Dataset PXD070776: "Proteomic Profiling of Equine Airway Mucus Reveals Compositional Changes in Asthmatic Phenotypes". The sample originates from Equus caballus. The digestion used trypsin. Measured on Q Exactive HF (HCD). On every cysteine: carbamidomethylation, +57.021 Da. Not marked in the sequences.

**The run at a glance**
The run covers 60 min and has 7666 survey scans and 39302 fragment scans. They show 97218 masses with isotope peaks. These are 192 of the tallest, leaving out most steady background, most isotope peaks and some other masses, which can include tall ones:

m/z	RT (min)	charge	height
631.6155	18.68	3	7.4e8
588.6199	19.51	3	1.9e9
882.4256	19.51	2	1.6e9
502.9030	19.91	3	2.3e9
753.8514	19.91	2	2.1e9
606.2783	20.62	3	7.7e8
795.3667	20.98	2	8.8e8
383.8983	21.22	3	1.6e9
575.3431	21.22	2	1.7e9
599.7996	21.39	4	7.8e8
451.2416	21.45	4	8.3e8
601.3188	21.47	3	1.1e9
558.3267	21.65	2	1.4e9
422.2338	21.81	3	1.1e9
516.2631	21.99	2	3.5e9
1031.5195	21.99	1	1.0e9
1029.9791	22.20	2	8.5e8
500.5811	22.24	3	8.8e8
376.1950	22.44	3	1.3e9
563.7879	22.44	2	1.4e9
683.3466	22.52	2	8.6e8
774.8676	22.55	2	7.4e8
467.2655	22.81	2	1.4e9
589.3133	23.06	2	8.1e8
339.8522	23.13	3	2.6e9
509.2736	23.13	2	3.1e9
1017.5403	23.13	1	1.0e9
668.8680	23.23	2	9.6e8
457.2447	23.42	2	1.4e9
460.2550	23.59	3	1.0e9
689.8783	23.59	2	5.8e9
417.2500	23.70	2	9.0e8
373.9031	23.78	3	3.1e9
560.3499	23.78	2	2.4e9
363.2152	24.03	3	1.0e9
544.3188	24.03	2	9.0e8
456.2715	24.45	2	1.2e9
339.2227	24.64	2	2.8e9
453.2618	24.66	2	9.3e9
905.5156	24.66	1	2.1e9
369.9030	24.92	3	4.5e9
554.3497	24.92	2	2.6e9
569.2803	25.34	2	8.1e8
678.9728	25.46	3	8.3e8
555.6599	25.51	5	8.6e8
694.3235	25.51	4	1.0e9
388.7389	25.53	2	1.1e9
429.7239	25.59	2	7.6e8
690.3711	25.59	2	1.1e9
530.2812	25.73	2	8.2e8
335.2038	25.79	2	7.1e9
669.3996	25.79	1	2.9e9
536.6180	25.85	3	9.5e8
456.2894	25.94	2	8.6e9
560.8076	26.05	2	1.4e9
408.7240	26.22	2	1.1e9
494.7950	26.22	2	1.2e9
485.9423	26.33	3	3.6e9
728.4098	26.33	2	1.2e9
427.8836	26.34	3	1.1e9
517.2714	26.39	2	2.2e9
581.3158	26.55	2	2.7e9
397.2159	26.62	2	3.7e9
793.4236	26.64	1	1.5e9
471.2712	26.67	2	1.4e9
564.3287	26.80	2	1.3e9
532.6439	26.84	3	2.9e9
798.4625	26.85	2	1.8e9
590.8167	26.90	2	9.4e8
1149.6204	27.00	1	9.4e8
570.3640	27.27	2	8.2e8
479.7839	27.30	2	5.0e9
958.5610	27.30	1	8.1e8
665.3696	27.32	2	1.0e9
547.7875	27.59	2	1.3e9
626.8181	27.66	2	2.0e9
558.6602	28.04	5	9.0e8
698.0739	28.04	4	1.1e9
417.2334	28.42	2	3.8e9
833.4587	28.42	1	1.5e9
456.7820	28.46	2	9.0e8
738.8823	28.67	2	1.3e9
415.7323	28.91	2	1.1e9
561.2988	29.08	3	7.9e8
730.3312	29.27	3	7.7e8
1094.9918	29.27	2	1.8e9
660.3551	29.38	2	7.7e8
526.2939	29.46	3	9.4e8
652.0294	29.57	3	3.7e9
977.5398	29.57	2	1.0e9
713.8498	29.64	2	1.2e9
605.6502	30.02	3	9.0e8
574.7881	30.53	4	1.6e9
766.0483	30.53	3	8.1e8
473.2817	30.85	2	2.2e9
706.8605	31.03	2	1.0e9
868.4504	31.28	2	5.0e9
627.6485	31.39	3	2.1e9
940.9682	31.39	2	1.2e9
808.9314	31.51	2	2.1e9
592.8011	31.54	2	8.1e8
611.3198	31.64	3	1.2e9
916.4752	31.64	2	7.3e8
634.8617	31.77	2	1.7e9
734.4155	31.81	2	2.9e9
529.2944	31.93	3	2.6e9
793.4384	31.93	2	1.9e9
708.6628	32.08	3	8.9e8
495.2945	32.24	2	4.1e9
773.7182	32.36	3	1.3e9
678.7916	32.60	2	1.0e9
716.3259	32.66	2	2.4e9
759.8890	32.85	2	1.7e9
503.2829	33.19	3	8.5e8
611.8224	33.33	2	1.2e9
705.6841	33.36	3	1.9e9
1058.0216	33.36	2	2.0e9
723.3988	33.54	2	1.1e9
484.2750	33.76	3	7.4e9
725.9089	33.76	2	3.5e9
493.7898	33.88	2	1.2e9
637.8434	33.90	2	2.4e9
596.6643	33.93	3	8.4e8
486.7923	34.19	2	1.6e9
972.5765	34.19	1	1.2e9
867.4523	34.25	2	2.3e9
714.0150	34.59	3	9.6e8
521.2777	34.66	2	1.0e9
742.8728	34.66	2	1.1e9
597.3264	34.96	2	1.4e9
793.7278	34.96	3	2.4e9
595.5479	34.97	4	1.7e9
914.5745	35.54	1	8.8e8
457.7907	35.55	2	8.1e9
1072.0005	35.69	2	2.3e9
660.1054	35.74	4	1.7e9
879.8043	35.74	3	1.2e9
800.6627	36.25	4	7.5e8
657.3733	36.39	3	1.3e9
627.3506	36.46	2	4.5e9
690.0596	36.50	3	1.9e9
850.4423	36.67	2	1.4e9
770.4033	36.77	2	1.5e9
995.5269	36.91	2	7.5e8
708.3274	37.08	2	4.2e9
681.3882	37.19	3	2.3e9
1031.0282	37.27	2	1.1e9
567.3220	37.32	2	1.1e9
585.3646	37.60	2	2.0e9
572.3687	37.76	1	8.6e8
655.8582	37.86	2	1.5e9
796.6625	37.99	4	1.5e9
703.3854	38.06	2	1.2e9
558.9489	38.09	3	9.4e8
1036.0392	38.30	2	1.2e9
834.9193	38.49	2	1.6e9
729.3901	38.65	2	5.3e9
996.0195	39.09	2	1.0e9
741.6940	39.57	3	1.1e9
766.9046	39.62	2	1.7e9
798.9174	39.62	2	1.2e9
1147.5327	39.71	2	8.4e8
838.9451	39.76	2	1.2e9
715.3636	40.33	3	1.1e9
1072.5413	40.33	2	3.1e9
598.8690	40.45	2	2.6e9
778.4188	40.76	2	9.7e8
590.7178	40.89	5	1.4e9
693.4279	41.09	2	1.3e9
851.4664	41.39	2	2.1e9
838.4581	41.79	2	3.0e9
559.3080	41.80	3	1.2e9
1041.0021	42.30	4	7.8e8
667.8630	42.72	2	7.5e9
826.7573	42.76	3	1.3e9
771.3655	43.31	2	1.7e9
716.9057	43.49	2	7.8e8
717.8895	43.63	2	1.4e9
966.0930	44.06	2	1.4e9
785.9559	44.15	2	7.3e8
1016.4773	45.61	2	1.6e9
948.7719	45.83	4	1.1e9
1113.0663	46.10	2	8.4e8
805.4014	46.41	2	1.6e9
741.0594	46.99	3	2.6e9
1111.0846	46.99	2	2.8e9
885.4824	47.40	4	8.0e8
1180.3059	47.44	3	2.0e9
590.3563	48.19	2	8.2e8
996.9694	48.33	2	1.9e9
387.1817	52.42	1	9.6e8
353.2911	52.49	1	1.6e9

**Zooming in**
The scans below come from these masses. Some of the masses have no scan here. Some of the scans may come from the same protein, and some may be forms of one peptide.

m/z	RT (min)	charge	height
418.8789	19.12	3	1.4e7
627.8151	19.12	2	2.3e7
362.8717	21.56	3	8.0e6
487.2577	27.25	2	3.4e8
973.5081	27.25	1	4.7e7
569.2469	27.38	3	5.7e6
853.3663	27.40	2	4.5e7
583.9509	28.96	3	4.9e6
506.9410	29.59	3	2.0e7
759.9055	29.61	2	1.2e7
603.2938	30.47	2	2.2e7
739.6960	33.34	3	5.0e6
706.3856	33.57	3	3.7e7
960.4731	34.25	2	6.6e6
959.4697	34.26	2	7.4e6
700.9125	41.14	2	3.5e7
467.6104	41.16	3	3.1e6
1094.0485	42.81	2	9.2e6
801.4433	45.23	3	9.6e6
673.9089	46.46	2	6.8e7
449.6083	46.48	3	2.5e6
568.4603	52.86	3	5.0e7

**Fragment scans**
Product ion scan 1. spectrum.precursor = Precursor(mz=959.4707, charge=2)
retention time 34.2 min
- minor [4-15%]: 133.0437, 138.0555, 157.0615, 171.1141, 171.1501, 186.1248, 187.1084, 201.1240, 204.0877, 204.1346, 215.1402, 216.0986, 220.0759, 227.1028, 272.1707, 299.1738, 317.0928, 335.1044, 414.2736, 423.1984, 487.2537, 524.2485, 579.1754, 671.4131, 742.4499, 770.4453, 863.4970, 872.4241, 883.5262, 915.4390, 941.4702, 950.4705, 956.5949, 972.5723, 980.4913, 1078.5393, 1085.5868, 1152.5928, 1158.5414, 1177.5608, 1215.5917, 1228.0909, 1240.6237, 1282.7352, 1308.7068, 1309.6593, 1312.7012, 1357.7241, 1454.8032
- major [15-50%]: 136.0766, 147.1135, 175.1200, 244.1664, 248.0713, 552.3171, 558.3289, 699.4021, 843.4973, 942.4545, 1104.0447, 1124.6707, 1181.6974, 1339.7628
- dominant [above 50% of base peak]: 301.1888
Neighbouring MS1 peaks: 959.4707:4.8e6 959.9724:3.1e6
Explained peaks: 133.0437 [a1+] | 147.1135 [y1+] | 171.1141 [int. LG] | 186.1248 [y2-H2O+] | 187.1084 [y2-NH3+] | 201.1240 [int. SL] | 204.1346 [y2+] | 215.1402 [int. LT] | 216.0986 [int. GTG] | 220.0759 [a2+] | 248.0713 [b2+] | 301.1888 [y3+] | 317.0928 [b3-H2O+] | 335.1044 [b3+] | 414.2736 [y4+] | 558.3289 [y6+] | 579.1754 [b5+] | 671.4131 [y7+] | 742.4499 [y8+] | 843.4973 [y9+] | 950.4705 [prec-H2O++] | 1124.6707 [y12+] | 1181.6974 [y13+] | 1282.7352 [y14+] | 1339.7628 [y15+] | 1454.8032 [y16+]
Proposed sequence: CSSEDGTGPALTALGSLPGK, probability 99%

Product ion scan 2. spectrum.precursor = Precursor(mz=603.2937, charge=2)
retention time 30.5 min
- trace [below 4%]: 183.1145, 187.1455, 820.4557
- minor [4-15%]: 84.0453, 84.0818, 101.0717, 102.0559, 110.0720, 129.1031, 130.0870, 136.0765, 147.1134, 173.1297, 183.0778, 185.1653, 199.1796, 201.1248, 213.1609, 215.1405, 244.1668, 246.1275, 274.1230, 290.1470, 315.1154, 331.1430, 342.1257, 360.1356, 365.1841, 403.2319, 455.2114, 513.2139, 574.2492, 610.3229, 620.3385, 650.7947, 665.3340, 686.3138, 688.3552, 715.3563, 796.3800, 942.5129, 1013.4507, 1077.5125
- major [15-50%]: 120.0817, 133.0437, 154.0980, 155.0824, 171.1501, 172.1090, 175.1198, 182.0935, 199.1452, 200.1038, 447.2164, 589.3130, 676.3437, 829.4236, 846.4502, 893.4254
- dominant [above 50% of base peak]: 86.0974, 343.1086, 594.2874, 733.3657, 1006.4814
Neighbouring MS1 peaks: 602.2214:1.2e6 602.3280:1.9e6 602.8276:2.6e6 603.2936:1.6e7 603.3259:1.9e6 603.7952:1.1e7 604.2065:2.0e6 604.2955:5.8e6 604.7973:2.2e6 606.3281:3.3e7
Explained peaks: 84.0453 [imm Q-NH3] | 86.0974 [imm L/I] | 101.0717 [a1+] | 133.0437 [imm C(cam)] | 172.1090 [a2+] | 175.1198 [y1+] | 182.0935 [b2-H2O+] | 183.0778 [b2-NH3+] | 200.1038 [b2+] | 246.1275 [int. CL-CO] | 274.1230 [int. CL] | 290.1470 [y2+] | 331.1430 [int. CLG] | 342.1257 [b3-H2O+] | 343.1086 [b3-NH3+] | 360.1356 [b3+] | 403.2319 [y3+] | 455.2114 [b4-H2O+] | 513.2139 [b5-NH3+] | 589.3130 [y4+] | 594.2874 [prec-H2O++] | 676.3437 [y5+] | 715.3563 [y6-H2O+] | 733.3657 [y6+] | 829.4236 [y7-NH3+] | 846.4502 [y7+] | 1006.4814 [y8+] | 1013.4507 [b9-H2O+] | 1077.5125 [y9+]
Proposed sequence: QACLGSWLDR, probability 99%

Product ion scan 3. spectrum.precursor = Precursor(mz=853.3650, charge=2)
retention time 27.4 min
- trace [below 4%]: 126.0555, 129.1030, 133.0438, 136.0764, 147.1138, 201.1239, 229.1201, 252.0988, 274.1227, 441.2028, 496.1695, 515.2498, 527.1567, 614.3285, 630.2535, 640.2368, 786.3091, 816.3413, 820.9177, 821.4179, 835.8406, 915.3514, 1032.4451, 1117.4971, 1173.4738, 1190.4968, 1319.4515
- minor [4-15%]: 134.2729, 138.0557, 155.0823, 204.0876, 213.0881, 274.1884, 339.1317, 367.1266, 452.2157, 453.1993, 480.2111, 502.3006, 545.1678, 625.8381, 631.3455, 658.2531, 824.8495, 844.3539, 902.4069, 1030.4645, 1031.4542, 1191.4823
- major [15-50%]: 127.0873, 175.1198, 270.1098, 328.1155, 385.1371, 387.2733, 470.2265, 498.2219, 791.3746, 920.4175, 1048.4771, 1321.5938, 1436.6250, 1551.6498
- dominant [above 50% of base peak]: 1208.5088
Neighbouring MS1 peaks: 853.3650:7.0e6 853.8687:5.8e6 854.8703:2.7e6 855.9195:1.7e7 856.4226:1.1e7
Explained peaks: 127.0873 [a2+] | 133.0438 [imm C(cam)] | 155.0823 [b2+] | 175.1198 [y1+] | 201.1239 [int. DL-CO] | 213.0881 [int. PD] | 229.1201 [int. DL] | 252.0988 [b3-H2O+] | 270.1098 [b3+] | 274.1227 [int. LC] | 274.1884 [y2+] | 328.1155 [int. PDD] | 367.1266 [b4-H2O+] | 385.1371 [b4+] | 387.2733 [y3+] | 441.2028 [int. PDDL] | 470.2265 [a5+] | 480.2111 [b5-H2O+] | 498.2219 [b5+] | 502.3006 [y4+] | 630.2535 [a6+] | 631.3455 [y5+] | 640.2368 [b6-H2O+] | 658.2531 [b6+] | 786.3091 [b7+] | 791.3746 [y6+] | 816.3413 [y13-NH3++] | 824.8495 [y13++] | 844.3539 [prec-H2O++] | 902.4069 [y7-H2O+] | 915.3514 [b8+] | 920.4175 [y7+] | 1030.4645 [y8-H2O+] | 1031.4542 [y8-NH3+] | 1048.4771 [y8+] | 1190.4968 [y9-H2O+] | 1191.4823 [y9-NH3+] | 1208.5088 [y9+] | 1319.4515 [b11+] | 1321.5938 [y10+] | 1436.6250 [y11+] | 1551.6498 [y12+]
Proposed sequence: GPDDLCQECEDIVR, probability 99%

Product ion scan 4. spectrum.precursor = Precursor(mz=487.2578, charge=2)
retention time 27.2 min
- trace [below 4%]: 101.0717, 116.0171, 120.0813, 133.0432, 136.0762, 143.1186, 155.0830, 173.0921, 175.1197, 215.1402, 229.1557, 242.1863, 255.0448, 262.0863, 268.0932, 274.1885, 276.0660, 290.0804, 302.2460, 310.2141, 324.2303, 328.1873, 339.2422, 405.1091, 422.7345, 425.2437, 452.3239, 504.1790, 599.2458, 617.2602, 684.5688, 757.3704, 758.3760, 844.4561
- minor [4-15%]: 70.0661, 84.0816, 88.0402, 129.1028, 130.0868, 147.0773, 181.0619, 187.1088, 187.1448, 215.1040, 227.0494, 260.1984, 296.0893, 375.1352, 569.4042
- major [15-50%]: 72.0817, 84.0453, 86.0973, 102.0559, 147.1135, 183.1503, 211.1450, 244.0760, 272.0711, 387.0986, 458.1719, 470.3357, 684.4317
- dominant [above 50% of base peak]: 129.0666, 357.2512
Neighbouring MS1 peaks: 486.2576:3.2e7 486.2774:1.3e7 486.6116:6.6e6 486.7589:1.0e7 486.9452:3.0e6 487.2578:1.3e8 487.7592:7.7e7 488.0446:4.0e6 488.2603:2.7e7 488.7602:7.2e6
Explained peaks: 70.0661 [imm P] | 72.0817 [imm V] | 84.0453 [imm E-H2O] | 84.0816 [imm K-NH3] | 86.0973 [imm L/I] | 88.0402 [imm D] | 102.0559 [a1+] | 129.1028 [y1-H2O+] | 130.0868 [y1-NH3+] | 133.0432 [imm C(cam)] | 147.1135 [y1+] | 183.1503 [int. LP-CO] | 187.1088 [int. DV-CO] | 211.1450 [int. LP] | 215.1040 [int. DV] | 242.1863 [y2-H2O+] | 260.1984 [y2+] | 262.0863 [a2+] | 272.0711 [b2-H2O+] | 276.0660 [int. CD] | 290.0804 [b2+] | 310.2141 [int. VLP] | 324.2303 [int. LPL] | 328.1873 [int. DVL] | 339.2422 [y3-H2O+] | 357.2512 [y3+] | 375.1352 [int. CDV] | 387.0986 [b3-H2O+] | 405.1091 [b3+] | 422.7345 [y7++] | 425.2437 [int. DVLP] | 452.3239 [y4-H2O+] | 470.3357 [y4+] | 504.1790 [b4+] | 569.4042 [y5+] | 599.2458 [b5-H2O+] | 617.2602 [b5+] | 684.4317 [y6+] | 844.4561 [y7+]
Proposed sequence: ECDVLPLK, probability 99%

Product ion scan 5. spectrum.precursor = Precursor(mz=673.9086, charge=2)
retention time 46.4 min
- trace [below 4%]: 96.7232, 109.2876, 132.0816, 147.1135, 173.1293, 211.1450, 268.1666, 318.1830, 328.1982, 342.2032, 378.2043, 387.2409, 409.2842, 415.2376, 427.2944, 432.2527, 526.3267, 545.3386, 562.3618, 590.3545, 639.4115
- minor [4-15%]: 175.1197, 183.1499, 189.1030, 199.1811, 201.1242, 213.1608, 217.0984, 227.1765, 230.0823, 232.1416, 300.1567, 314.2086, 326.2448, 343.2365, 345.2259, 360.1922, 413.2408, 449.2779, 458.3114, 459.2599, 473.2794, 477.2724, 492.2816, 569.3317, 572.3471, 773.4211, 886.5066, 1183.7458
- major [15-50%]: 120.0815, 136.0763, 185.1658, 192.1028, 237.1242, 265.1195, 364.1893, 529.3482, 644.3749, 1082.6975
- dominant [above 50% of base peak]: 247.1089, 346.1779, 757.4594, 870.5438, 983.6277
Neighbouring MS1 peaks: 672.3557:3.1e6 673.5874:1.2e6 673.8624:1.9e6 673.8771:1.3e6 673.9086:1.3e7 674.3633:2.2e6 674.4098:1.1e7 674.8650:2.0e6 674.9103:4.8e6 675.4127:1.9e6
Explained peaks: 136.0763 [imm Y] | 173.1293 [int. TV-CO] | 175.1197 [y1+] | 185.1658 [int. VI-CO] | 199.1811 [int. IL-CO] | 201.1242 [int. TV] | 213.1608 [int. VI] | 227.1765 [int. IL] | 232.1416 [y2+] | 237.1242 [a2+] | 247.1089 [b2-H2O+] | 265.1195 [b2+] | 300.1567 [int. LDA] | 314.2086 [int. TVI] | 326.2448 [int. VIL] | 328.1982 [y3-NH3+] | 342.2032 [int. LLD] | 345.2259 [y3+] | 346.1779 [b3-H2O+] | 364.1893 [b3+] | 413.2408 [int. LLDA] | 427.2944 [int. TVIL] | 449.2779 [a4+] | 458.3114 [y4+] | 459.2599 [b4-H2O+] | 477.2724 [b4+] | 529.3482 [y5+] | 562.3618 [a5+] | 572.3471 [b5-H2O+] | 590.3545 [b5+] | 644.3749 [y6+] | 757.4594 [y7+] | 870.5438 [y8+] | 983.6277 [y9+] | 1082.6975 [y10+] | 1183.7458 [y11+]
Proposed sequence: YTVILLDALLGR, probability 99%

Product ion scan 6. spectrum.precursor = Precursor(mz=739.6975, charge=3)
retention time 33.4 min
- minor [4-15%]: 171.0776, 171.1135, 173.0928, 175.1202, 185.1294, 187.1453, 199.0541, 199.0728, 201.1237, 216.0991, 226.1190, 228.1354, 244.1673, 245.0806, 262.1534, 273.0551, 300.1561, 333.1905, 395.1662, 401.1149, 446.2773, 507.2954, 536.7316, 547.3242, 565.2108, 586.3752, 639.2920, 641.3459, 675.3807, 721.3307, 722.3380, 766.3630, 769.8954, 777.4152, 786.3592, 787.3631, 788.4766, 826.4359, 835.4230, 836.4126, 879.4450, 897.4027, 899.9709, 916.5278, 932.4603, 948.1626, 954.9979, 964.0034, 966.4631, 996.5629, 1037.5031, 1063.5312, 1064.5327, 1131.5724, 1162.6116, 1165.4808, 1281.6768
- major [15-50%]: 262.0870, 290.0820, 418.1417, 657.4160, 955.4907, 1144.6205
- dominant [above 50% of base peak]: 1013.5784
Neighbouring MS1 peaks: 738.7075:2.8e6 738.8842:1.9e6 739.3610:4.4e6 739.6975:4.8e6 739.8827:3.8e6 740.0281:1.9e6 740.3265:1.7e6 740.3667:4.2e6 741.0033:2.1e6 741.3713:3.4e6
Explained peaks: 175.1202 [y1+] | 185.1294 [int. LA] | 226.1190 [int. PQ] | 262.0870 [a2+] | 262.1534 [y2+] | 290.0820 [b2+] | 333.1905 [y3+] | 401.1149 [b3-NH3+] | 418.1417 [b3+] | 446.2773 [y4+] | 507.2954 [y9++] | 536.7316 [b8++] | 547.3242 [y5+] | 565.2108 [b4+] | 641.3459 [y11++] | 675.3807 [y6+] | 769.8954 [y13++] | 788.4766 [y7+] | 826.4359 [y14++] | 899.9709 [y15++] | 916.5278 [y8+] | 954.9979 [y16-H2O++] | 955.4907 [y16-NH3++] | 964.0034 [y16++] | 996.5629 [y9-NH3+] | 1013.5784 [y9+] | 1144.6205 [y10+] | 1281.6768 [y11+]
Proposed sequence: CEQFLEQHMPQLQTLASR picked at isotope +1, probability 99%

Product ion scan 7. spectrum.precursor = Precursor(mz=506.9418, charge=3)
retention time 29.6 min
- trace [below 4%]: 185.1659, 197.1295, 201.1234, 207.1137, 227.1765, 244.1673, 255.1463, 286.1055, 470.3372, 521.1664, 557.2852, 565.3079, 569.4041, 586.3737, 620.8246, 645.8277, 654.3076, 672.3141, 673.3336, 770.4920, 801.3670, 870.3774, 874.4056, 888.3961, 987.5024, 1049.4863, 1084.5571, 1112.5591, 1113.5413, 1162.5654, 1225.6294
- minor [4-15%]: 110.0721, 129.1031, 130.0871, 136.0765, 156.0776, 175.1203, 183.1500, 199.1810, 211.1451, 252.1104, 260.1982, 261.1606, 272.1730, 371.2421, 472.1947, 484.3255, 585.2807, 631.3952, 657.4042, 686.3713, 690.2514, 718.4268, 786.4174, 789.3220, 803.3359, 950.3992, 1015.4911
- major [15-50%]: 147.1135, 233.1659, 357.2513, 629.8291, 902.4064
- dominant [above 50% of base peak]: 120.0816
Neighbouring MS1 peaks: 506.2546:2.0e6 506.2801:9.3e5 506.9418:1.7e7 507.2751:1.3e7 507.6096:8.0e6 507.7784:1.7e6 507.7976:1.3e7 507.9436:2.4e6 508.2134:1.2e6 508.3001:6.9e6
Relative to scan 4, the neutral mass is about 545.30 Da heavier. Recurring here: that scan's y1+, y2+, y3+, y4+ and y5+. Moved by the same mass: that scan's b3+ to 950.3992 (b7+ here), b4+ to 1049.4863 (b8+ here), b5+ to 1162.5654 (b9+ here).
Explained peaks: 120.0816 [imm F] | 129.1031 [y1-H2O+] | 130.0871 [y1-NH3+] | 147.1135 [y1+] | 183.1500 [int. LP-CO] | 211.1451 [int. LP] | 233.1659 [a2+] | 260.1982 [y2+] | 261.1606 [b2+] | 357.2513 [y3+] | 470.3372 [y4+] | 565.3079 [y9++] | 569.4041 [y5+] | 620.8246 [y10-H2O++] | 629.8291 [y10++] | 686.3713 [y11++] | 950.3992 [b7+] | 1049.4863 [b8+] | 1162.5654 [b9+]
Proposed sequence: FLERECDVLPLK, probability 99%

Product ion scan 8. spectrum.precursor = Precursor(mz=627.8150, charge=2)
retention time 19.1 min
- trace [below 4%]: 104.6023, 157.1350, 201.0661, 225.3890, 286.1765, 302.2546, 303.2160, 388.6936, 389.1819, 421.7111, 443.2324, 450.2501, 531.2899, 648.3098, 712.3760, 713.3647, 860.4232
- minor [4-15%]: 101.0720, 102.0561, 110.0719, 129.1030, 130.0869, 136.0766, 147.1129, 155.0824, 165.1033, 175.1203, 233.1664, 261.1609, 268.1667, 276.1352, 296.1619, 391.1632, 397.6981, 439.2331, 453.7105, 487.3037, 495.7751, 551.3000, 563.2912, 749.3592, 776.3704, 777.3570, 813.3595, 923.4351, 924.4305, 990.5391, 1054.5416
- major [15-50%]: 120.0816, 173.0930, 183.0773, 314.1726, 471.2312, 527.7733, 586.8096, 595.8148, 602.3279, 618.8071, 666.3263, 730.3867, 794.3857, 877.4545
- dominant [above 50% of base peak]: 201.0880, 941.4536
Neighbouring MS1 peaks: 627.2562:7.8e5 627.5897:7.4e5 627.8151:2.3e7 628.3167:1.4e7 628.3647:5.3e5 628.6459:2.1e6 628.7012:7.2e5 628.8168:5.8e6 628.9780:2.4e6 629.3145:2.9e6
Explained peaks: 101.0720 [imm Q] | 102.0561 [a1+] | 120.0816 [imm F] | 129.1030 [y1-H2O+] | 130.0869 [y1-NH3+] | 147.1129 [y1+] | 173.0930 [a2+] | 183.0773 [b2-H2O+] | 201.0880 [b2+] | 233.1664 [int. IF-CO] | 261.1609 [int. IF] | 276.1352 [int. FQ] | 286.1765 [a3+] | 296.1619 [b3-H2O+] | 303.2160 [y2+] | 314.1726 [b3+] | 388.6936 [y6-H2O++] | 389.1819 [y6-NH3++] | 391.1632 [int. FQD] | 397.6981 [y6++] | 439.2331 [y7-CH4SO++] | 443.2324 [b4-H2O+] | 450.2501 [y3+] | 471.2312 [y7++] | 487.3037 [y4-CH4SO+] | 495.7751 [y8-CH4SO++] | 527.7733 [y8++] | 531.2899 [y9-CH4SO++] | 551.3000 [y4+] | 563.2912 [y9++] | 595.8148 [prec-CH4SO++] | 602.3279 [y5-CH4SO+] | 618.8071 [prec-H2O++] | 648.3098 [y5-H2O+] | 666.3263 [y5+] | 730.3867 [y6-CH4SO+] | 776.3704 [y6-H2O+] | 777.3570 [y6-NH3+] | 794.3857 [y6+] | 877.4545 [y7-CH4SO+] | 924.4305 [y7-NH3+] | 941.4536 [y7+] | 990.5391 [y8-CH4SO+] | 1054.5416 [y8+]
Proposed sequence: EAIFQDTM[Oxidation]RK, probability 99%

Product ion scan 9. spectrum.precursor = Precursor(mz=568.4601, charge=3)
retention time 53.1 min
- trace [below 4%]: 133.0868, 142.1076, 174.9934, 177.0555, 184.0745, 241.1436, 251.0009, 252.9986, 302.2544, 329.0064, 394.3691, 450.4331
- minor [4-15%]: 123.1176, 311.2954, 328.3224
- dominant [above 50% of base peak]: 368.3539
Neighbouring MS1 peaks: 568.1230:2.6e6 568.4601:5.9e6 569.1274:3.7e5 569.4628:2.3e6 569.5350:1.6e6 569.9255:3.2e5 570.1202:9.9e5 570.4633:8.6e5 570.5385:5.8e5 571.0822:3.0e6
Explained peaks: no assignments
Proposed sequence: none found

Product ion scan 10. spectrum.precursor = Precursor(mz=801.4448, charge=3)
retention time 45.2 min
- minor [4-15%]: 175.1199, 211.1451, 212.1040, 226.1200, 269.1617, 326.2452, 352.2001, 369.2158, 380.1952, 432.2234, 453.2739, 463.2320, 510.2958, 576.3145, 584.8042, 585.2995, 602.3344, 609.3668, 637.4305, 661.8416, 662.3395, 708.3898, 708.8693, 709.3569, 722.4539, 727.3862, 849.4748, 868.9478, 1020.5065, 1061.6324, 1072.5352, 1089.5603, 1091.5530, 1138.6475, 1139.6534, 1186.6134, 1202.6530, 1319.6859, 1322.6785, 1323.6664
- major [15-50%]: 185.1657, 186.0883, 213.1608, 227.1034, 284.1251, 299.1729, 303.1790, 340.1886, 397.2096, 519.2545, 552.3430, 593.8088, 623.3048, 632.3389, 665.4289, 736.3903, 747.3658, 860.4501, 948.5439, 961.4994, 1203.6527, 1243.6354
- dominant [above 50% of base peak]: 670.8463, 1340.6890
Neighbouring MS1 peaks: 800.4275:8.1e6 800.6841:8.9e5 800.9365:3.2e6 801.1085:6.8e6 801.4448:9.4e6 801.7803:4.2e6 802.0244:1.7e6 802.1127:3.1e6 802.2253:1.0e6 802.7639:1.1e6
Explained peaks: 175.1199 [y1+] | 185.1657 [a2+] | 211.1451 [int. LP] | 213.1608 [b2+] | 226.1200 [int. PQ] | 227.1034 [int. PE] | 284.1251 [int. PGE] | 303.1790 [y2+] | 326.2452 [b3+] | 340.1886 [int. LPE] | 380.1952 [int. PGPQ] | 397.2096 [int. ELPG] | 432.2234 [y3+] | 453.2739 [int. LPEL] | 519.2545 [y4+] | 552.3430 [b5+] | 584.8042 [y10-H2O++] | 585.2995 [y10-NH3++] | 593.8088 [y10++] | 623.3048 [int. PELPGE] | 632.3389 [y5+] | 637.4305 [a6+] | 661.8416 [y12-H2O++] | 662.3395 [y12-NH3++] | 665.4289 [b6+] | 670.8463 [y12++] | 727.3862 [y13++] | 747.3658 [y6+] | 860.4501 [y7+] | 868.9478 [y16++] | 948.5439 [b9+] | 961.4994 [y8+] | 1061.6324 [b10+] | 1072.5352 [y9-NH3+] | 1089.5603 [y9+] | 1186.6134 [y10+] | 1243.6354 [y11+] | 1322.6785 [y12-H2O+] | 1323.6664 [y12-NH3+] | 1340.6890 [y12+]
Proposed sequence: LVLPELPGEIPGPQTLDLSEQR picked at isotope +1, probability 99%

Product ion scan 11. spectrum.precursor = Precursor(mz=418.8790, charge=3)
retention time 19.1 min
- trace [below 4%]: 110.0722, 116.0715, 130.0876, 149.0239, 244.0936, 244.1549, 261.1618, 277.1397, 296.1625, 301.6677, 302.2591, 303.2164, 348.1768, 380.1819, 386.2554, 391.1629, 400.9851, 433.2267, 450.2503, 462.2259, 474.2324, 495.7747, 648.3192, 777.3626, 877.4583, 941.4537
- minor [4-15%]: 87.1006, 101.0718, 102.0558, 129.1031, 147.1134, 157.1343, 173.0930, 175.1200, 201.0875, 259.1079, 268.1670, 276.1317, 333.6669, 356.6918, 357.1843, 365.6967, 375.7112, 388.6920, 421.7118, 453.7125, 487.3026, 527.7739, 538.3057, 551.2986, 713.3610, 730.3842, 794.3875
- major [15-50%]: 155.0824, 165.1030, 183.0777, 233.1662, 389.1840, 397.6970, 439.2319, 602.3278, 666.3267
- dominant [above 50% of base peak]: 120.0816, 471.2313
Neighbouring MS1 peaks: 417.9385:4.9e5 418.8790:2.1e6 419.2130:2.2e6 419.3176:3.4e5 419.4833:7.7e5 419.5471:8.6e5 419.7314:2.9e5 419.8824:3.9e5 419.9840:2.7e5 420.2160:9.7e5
Same neutral mass as scan 8, in a different charge state and at about the same time. Recurring here: scan 8's y3+, y4+, y5+, y6+, y6++, y7+, y7++ and y8++.
Explained peaks: 101.0718 [imm Q] | 102.0558 [a1+] | 120.0816 [imm F] | 129.1031 [y1-H2O+] | 130.0876 [y1-NH3+] | 147.1134 [y1+] | 173.0930 [a2+] | 183.0777 [b2-H2O+] | 201.0875 [b2+] | 233.1662 [int. IF-CO] | 244.0936 [int. QD] | 261.1618 [int. IF] | 296.1625 [b3-H2O+] | 301.6677 [y5-CH4SO++] | 303.2164 [y2+] | 333.6669 [y5++] | 365.6967 [y6-CH4SO++] | 386.2554 [y3-CH4SO+] | 388.6920 [y6-H2O++] | 389.1840 [y6-NH3++] | 391.1629 [int. FQD] | 397.6970 [y6++] | 433.2267 [y3-NH3+] | 439.2319 [y7-CH4SO++] | 450.2503 [y3+] | 462.2259 [y7-H2O++] | 471.2313 [y7++] | 487.3026 [y4-CH4SO+] | 495.7747 [y8-CH4SO++] | 527.7739 [y8++] | 551.2986 [y4+] | 602.3278 [y5-CH4SO+] | 648.3192 [y5-H2O+] | 666.3267 [y5+] | 730.3842 [y6-CH4SO+] | 777.3626 [y6-NH3+] | 794.3875 [y6+] | 877.4583 [y7-CH4SO+] | 941.4537 [y7+]
Proposed sequence: EAIFQDTM[Oxidation]RK, probability 99%

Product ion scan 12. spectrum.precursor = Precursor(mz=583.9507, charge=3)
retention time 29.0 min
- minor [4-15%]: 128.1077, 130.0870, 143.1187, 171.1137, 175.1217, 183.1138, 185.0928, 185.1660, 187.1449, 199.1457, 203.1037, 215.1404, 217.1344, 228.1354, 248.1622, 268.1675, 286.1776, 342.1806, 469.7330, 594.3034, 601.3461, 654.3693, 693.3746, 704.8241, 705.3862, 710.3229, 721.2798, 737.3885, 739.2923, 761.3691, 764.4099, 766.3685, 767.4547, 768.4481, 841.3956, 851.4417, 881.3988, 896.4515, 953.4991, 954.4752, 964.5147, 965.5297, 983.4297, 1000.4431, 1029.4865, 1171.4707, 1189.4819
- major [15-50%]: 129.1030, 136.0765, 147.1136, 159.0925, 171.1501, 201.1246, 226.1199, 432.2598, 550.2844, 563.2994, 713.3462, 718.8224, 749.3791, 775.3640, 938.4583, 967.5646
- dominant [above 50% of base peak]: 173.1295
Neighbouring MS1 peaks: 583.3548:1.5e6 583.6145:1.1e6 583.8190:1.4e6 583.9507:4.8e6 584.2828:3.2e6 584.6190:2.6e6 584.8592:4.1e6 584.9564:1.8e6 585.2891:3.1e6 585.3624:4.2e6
Explained peaks: 159.0925 [imm W] | 175.1217 [y1+] | 432.2598 [y4+] | 563.2994 [y5+] | 739.2923 [b8-NH3+] | 749.3791 [y6+] | 766.3685 [y14-H2O++] | 775.3640 [y14++] | 896.4515 [y7+] | 983.4297 [b10-NH3+] | 1000.4431 [b10+]
Proposed sequence: QASAHSSSPFWMGLSR picked at isotope +1, probability 90%

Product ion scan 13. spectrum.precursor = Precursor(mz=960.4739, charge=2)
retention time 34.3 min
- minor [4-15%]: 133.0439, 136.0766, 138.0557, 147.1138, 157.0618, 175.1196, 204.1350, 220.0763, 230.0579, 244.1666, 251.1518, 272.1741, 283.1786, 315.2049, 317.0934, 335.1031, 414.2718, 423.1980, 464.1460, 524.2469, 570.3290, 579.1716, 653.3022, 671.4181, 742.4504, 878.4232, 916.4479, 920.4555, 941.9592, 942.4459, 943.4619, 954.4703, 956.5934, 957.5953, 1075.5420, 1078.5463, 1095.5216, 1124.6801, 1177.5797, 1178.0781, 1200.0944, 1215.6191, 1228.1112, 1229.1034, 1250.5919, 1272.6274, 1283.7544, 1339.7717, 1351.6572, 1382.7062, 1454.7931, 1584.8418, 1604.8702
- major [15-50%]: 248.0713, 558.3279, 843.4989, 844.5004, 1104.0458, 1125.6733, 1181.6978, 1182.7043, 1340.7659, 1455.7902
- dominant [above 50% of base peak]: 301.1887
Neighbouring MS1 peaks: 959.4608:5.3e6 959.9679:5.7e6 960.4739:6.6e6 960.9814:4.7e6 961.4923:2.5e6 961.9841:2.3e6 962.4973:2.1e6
Explained peaks: 133.0439 [a1+] | 147.1138 [y1+] | 204.1350 [y2+] | 220.0763 [a2+] | 230.0579 [b2-H2O+] | 248.0713 [b2+] | 283.1786 [y3-H2O+] | 301.1887 [y3+] | 317.0934 [b3-H2O+] | 335.1031 [b3+] | 414.2718 [y4+] | 464.1460 [b4+] | 558.3279 [y6+] | 579.1716 [b5+] | 671.4181 [y7+] | 742.4504 [y8+] | 843.4989 [y9+] | 844.5004 [y9+ M+1] | 956.5934 [y10+] | 957.5953 [y10+ M+1] | 1124.6801 [y12+] | 1181.6978 [y13+] | 1182.7043 [y13+ M+1] | 1339.7717 [y15+] | 1340.7659 [y15+ M+1] | 1454.7931 [y16+] | 1455.7902 [y16+ M+1]
Proposed sequence: CSSEDGTGPALTALGSLPGK picked at isotope +2, probability 99%

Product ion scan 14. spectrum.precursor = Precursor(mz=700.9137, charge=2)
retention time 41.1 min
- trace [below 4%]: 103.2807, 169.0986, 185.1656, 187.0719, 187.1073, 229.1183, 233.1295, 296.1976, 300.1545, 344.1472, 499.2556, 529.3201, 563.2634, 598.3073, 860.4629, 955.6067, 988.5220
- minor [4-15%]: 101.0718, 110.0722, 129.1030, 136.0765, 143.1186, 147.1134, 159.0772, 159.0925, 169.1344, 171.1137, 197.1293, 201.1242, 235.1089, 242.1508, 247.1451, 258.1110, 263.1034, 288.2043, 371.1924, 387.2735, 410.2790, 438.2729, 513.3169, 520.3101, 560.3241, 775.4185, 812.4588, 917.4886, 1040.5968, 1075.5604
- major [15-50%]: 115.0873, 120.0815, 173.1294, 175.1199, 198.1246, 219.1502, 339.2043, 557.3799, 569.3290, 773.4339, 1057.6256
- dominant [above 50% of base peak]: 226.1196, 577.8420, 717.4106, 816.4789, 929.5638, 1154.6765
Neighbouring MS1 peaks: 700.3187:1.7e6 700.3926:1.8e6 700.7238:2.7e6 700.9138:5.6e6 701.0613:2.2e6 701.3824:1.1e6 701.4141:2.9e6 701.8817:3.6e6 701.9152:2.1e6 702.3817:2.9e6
Explained peaks: 101.0718 [imm Q] | 120.0815 [imm F] | 143.1186 [int. GL-CO] | 169.1344 [int. VP-CO] | 171.1137 [int. GL] | 175.1199 [y1+] | 197.1293 [int. VP] | 198.1246 [int. PQ-CO] | 219.1502 [a2+] | 226.1196 [int. PQ] | 242.1508 [int. QL] | 247.1451 [b2+] | 288.2043 [y2+] | 339.2043 [int. PQL] | 387.2735 [y3+] | 438.2729 [int. VPQL] | 529.3201 [y9++] | 557.3799 [y5+] | 569.3290 [y10-NH3++] | 577.8420 [y10++] | 598.3073 [int. PQLVC] | 717.4106 [y6+] | 816.4789 [y7+] | 929.5638 [y8+] | 1040.5968 [y9-NH3+] | 1057.6256 [y9+] | 1154.6765 [y10+]
Proposed sequence: FVPQLVCGLVLR, probability 99%

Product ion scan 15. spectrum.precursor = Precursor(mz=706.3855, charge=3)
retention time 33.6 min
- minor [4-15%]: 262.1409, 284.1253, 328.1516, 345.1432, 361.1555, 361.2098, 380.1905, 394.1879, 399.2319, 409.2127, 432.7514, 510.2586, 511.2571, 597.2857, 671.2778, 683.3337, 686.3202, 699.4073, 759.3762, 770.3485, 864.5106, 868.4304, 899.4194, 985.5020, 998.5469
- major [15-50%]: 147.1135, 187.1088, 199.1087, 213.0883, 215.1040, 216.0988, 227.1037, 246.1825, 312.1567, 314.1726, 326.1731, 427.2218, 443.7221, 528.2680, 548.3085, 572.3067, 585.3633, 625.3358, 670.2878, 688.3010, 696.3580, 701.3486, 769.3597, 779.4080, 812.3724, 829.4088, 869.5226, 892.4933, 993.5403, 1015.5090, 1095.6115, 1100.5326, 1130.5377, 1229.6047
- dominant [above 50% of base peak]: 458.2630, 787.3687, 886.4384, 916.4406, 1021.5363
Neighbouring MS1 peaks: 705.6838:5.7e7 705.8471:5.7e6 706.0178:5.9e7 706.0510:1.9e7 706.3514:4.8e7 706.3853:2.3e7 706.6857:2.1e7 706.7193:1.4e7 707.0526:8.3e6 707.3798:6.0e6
Explained peaks: 147.1135 [y1+] | 262.1409 [y2+] | 284.1253 [int. EPG] | 511.2571 [int. PEGLN] | 548.3085 [y10++] | 585.3633 [y5+] | 625.3358 [b5+] | 699.4073 [y6+] | 779.4080 [b7+] | 892.4933 [b8+] | 993.5403 [a9+] | 1021.5363 [b9+] | 1095.6115 [y10+]
Proposed sequence: LERPEPGLEPEGLNPLLDK picked at isotope +1, probability 99%

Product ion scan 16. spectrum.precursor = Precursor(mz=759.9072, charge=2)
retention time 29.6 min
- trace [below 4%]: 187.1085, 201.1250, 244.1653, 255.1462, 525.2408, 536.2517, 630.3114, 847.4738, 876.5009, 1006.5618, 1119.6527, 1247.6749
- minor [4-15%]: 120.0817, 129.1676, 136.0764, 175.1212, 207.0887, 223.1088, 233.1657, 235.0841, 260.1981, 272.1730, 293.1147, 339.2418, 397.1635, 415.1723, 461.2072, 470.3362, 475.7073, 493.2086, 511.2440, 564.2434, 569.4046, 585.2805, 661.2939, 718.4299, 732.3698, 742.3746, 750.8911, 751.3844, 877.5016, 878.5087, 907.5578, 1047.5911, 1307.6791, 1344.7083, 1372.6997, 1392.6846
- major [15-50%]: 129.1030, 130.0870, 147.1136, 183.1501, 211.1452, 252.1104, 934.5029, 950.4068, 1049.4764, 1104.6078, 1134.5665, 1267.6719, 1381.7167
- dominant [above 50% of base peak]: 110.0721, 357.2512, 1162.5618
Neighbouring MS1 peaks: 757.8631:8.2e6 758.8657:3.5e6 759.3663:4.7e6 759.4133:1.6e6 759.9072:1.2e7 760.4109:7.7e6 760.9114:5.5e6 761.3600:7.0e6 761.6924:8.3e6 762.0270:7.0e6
Same neutral mass as scan 7, at another charge and at about the same time. Shared peaks include scan 7's b7+, b8+, b9+, y1+, y2+, y3+, y4+ and y5+.
Explained peaks: 120.0817 [imm F] | 129.1030 [y1-H2O+] | 130.0870 [y1-NH3+] | 147.1136 [y1+] | 183.1501 [int. LP-CO] | 211.1452 [int. LP] | 233.1657 [a2+] | 260.1981 [y2+] | 339.2418 [y3-H2O+] | 357.2512 [y3+] | 470.3362 [y4+] | 475.7073 [b7++] | 525.2408 [b8++] | 569.4046 [y5+] | 630.3114 [b10++] | 950.4068 [b7+] | 1049.4764 [b8+] | 1134.5665 [a9+] | 1162.5618 [b9+] | 1344.7083 [a11+] | 1372.6997 [b11+]
Proposed sequence: FLERECDVLPLK, probability 90%

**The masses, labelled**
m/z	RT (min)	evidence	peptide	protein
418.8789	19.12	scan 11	EAIFQDTM[Oxidation]RK	SFTPB
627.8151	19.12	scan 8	EAIFQDTM[Oxidation]RK	SFTPB
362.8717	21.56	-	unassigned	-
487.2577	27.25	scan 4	ECDVLPLK	SFTPB
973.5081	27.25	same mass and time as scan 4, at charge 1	ECDVLPLK	SFTPB
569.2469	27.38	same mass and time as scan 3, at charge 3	GPDDLCQECEDIVR	SFTPB
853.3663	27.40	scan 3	GPDDLCQECEDIVR	SFTPB
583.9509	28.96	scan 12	QASAHSSSPFWMGLSR picked at isotope +1	OLR1
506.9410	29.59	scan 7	FLERECDVLPLK	SFTPB
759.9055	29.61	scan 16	FLERECDVLPLK	SFTPB
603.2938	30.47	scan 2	QACLGSWLDR	SFTPB
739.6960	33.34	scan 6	CEQFLEQHMPQLQTLASR picked at isotope +1	SFTPB
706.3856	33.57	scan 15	LERPEPGLEPEGLNPLLDK picked at isotope +1	SFTPB
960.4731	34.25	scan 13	CSSEDGTGPALTALGSLPGK picked at isotope +2	SFTPB
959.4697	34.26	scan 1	CSSEDGTGPALTALGSLPGK	SFTPB
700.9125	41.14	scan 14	FVPQLVCGLVLR	SFTPB
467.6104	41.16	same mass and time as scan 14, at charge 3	FVPQLVCGLVLR	SFTPB
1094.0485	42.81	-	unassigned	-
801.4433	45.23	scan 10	LVLPELPGEIPGPQTLDLSEQR picked at isotope +1	SFTPB
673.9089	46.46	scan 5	YTVILLDALLGR	SFTPB
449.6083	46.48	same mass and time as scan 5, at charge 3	YTVILLDALLGR	SFTPB
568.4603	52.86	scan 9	unassigned	-

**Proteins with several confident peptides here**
- Scans 1, 2, 3, 4, 5, 6, 7, 8, 10, 11, 13, 14, 15 and 16: 11 peptides of Pulmonary surfactant-associated protein B (SFTPB, F7DYC4). These scans cover residues 63-76, 84-105, 144-184, 237-280, 312-321 and 324-341 of its 370 residues.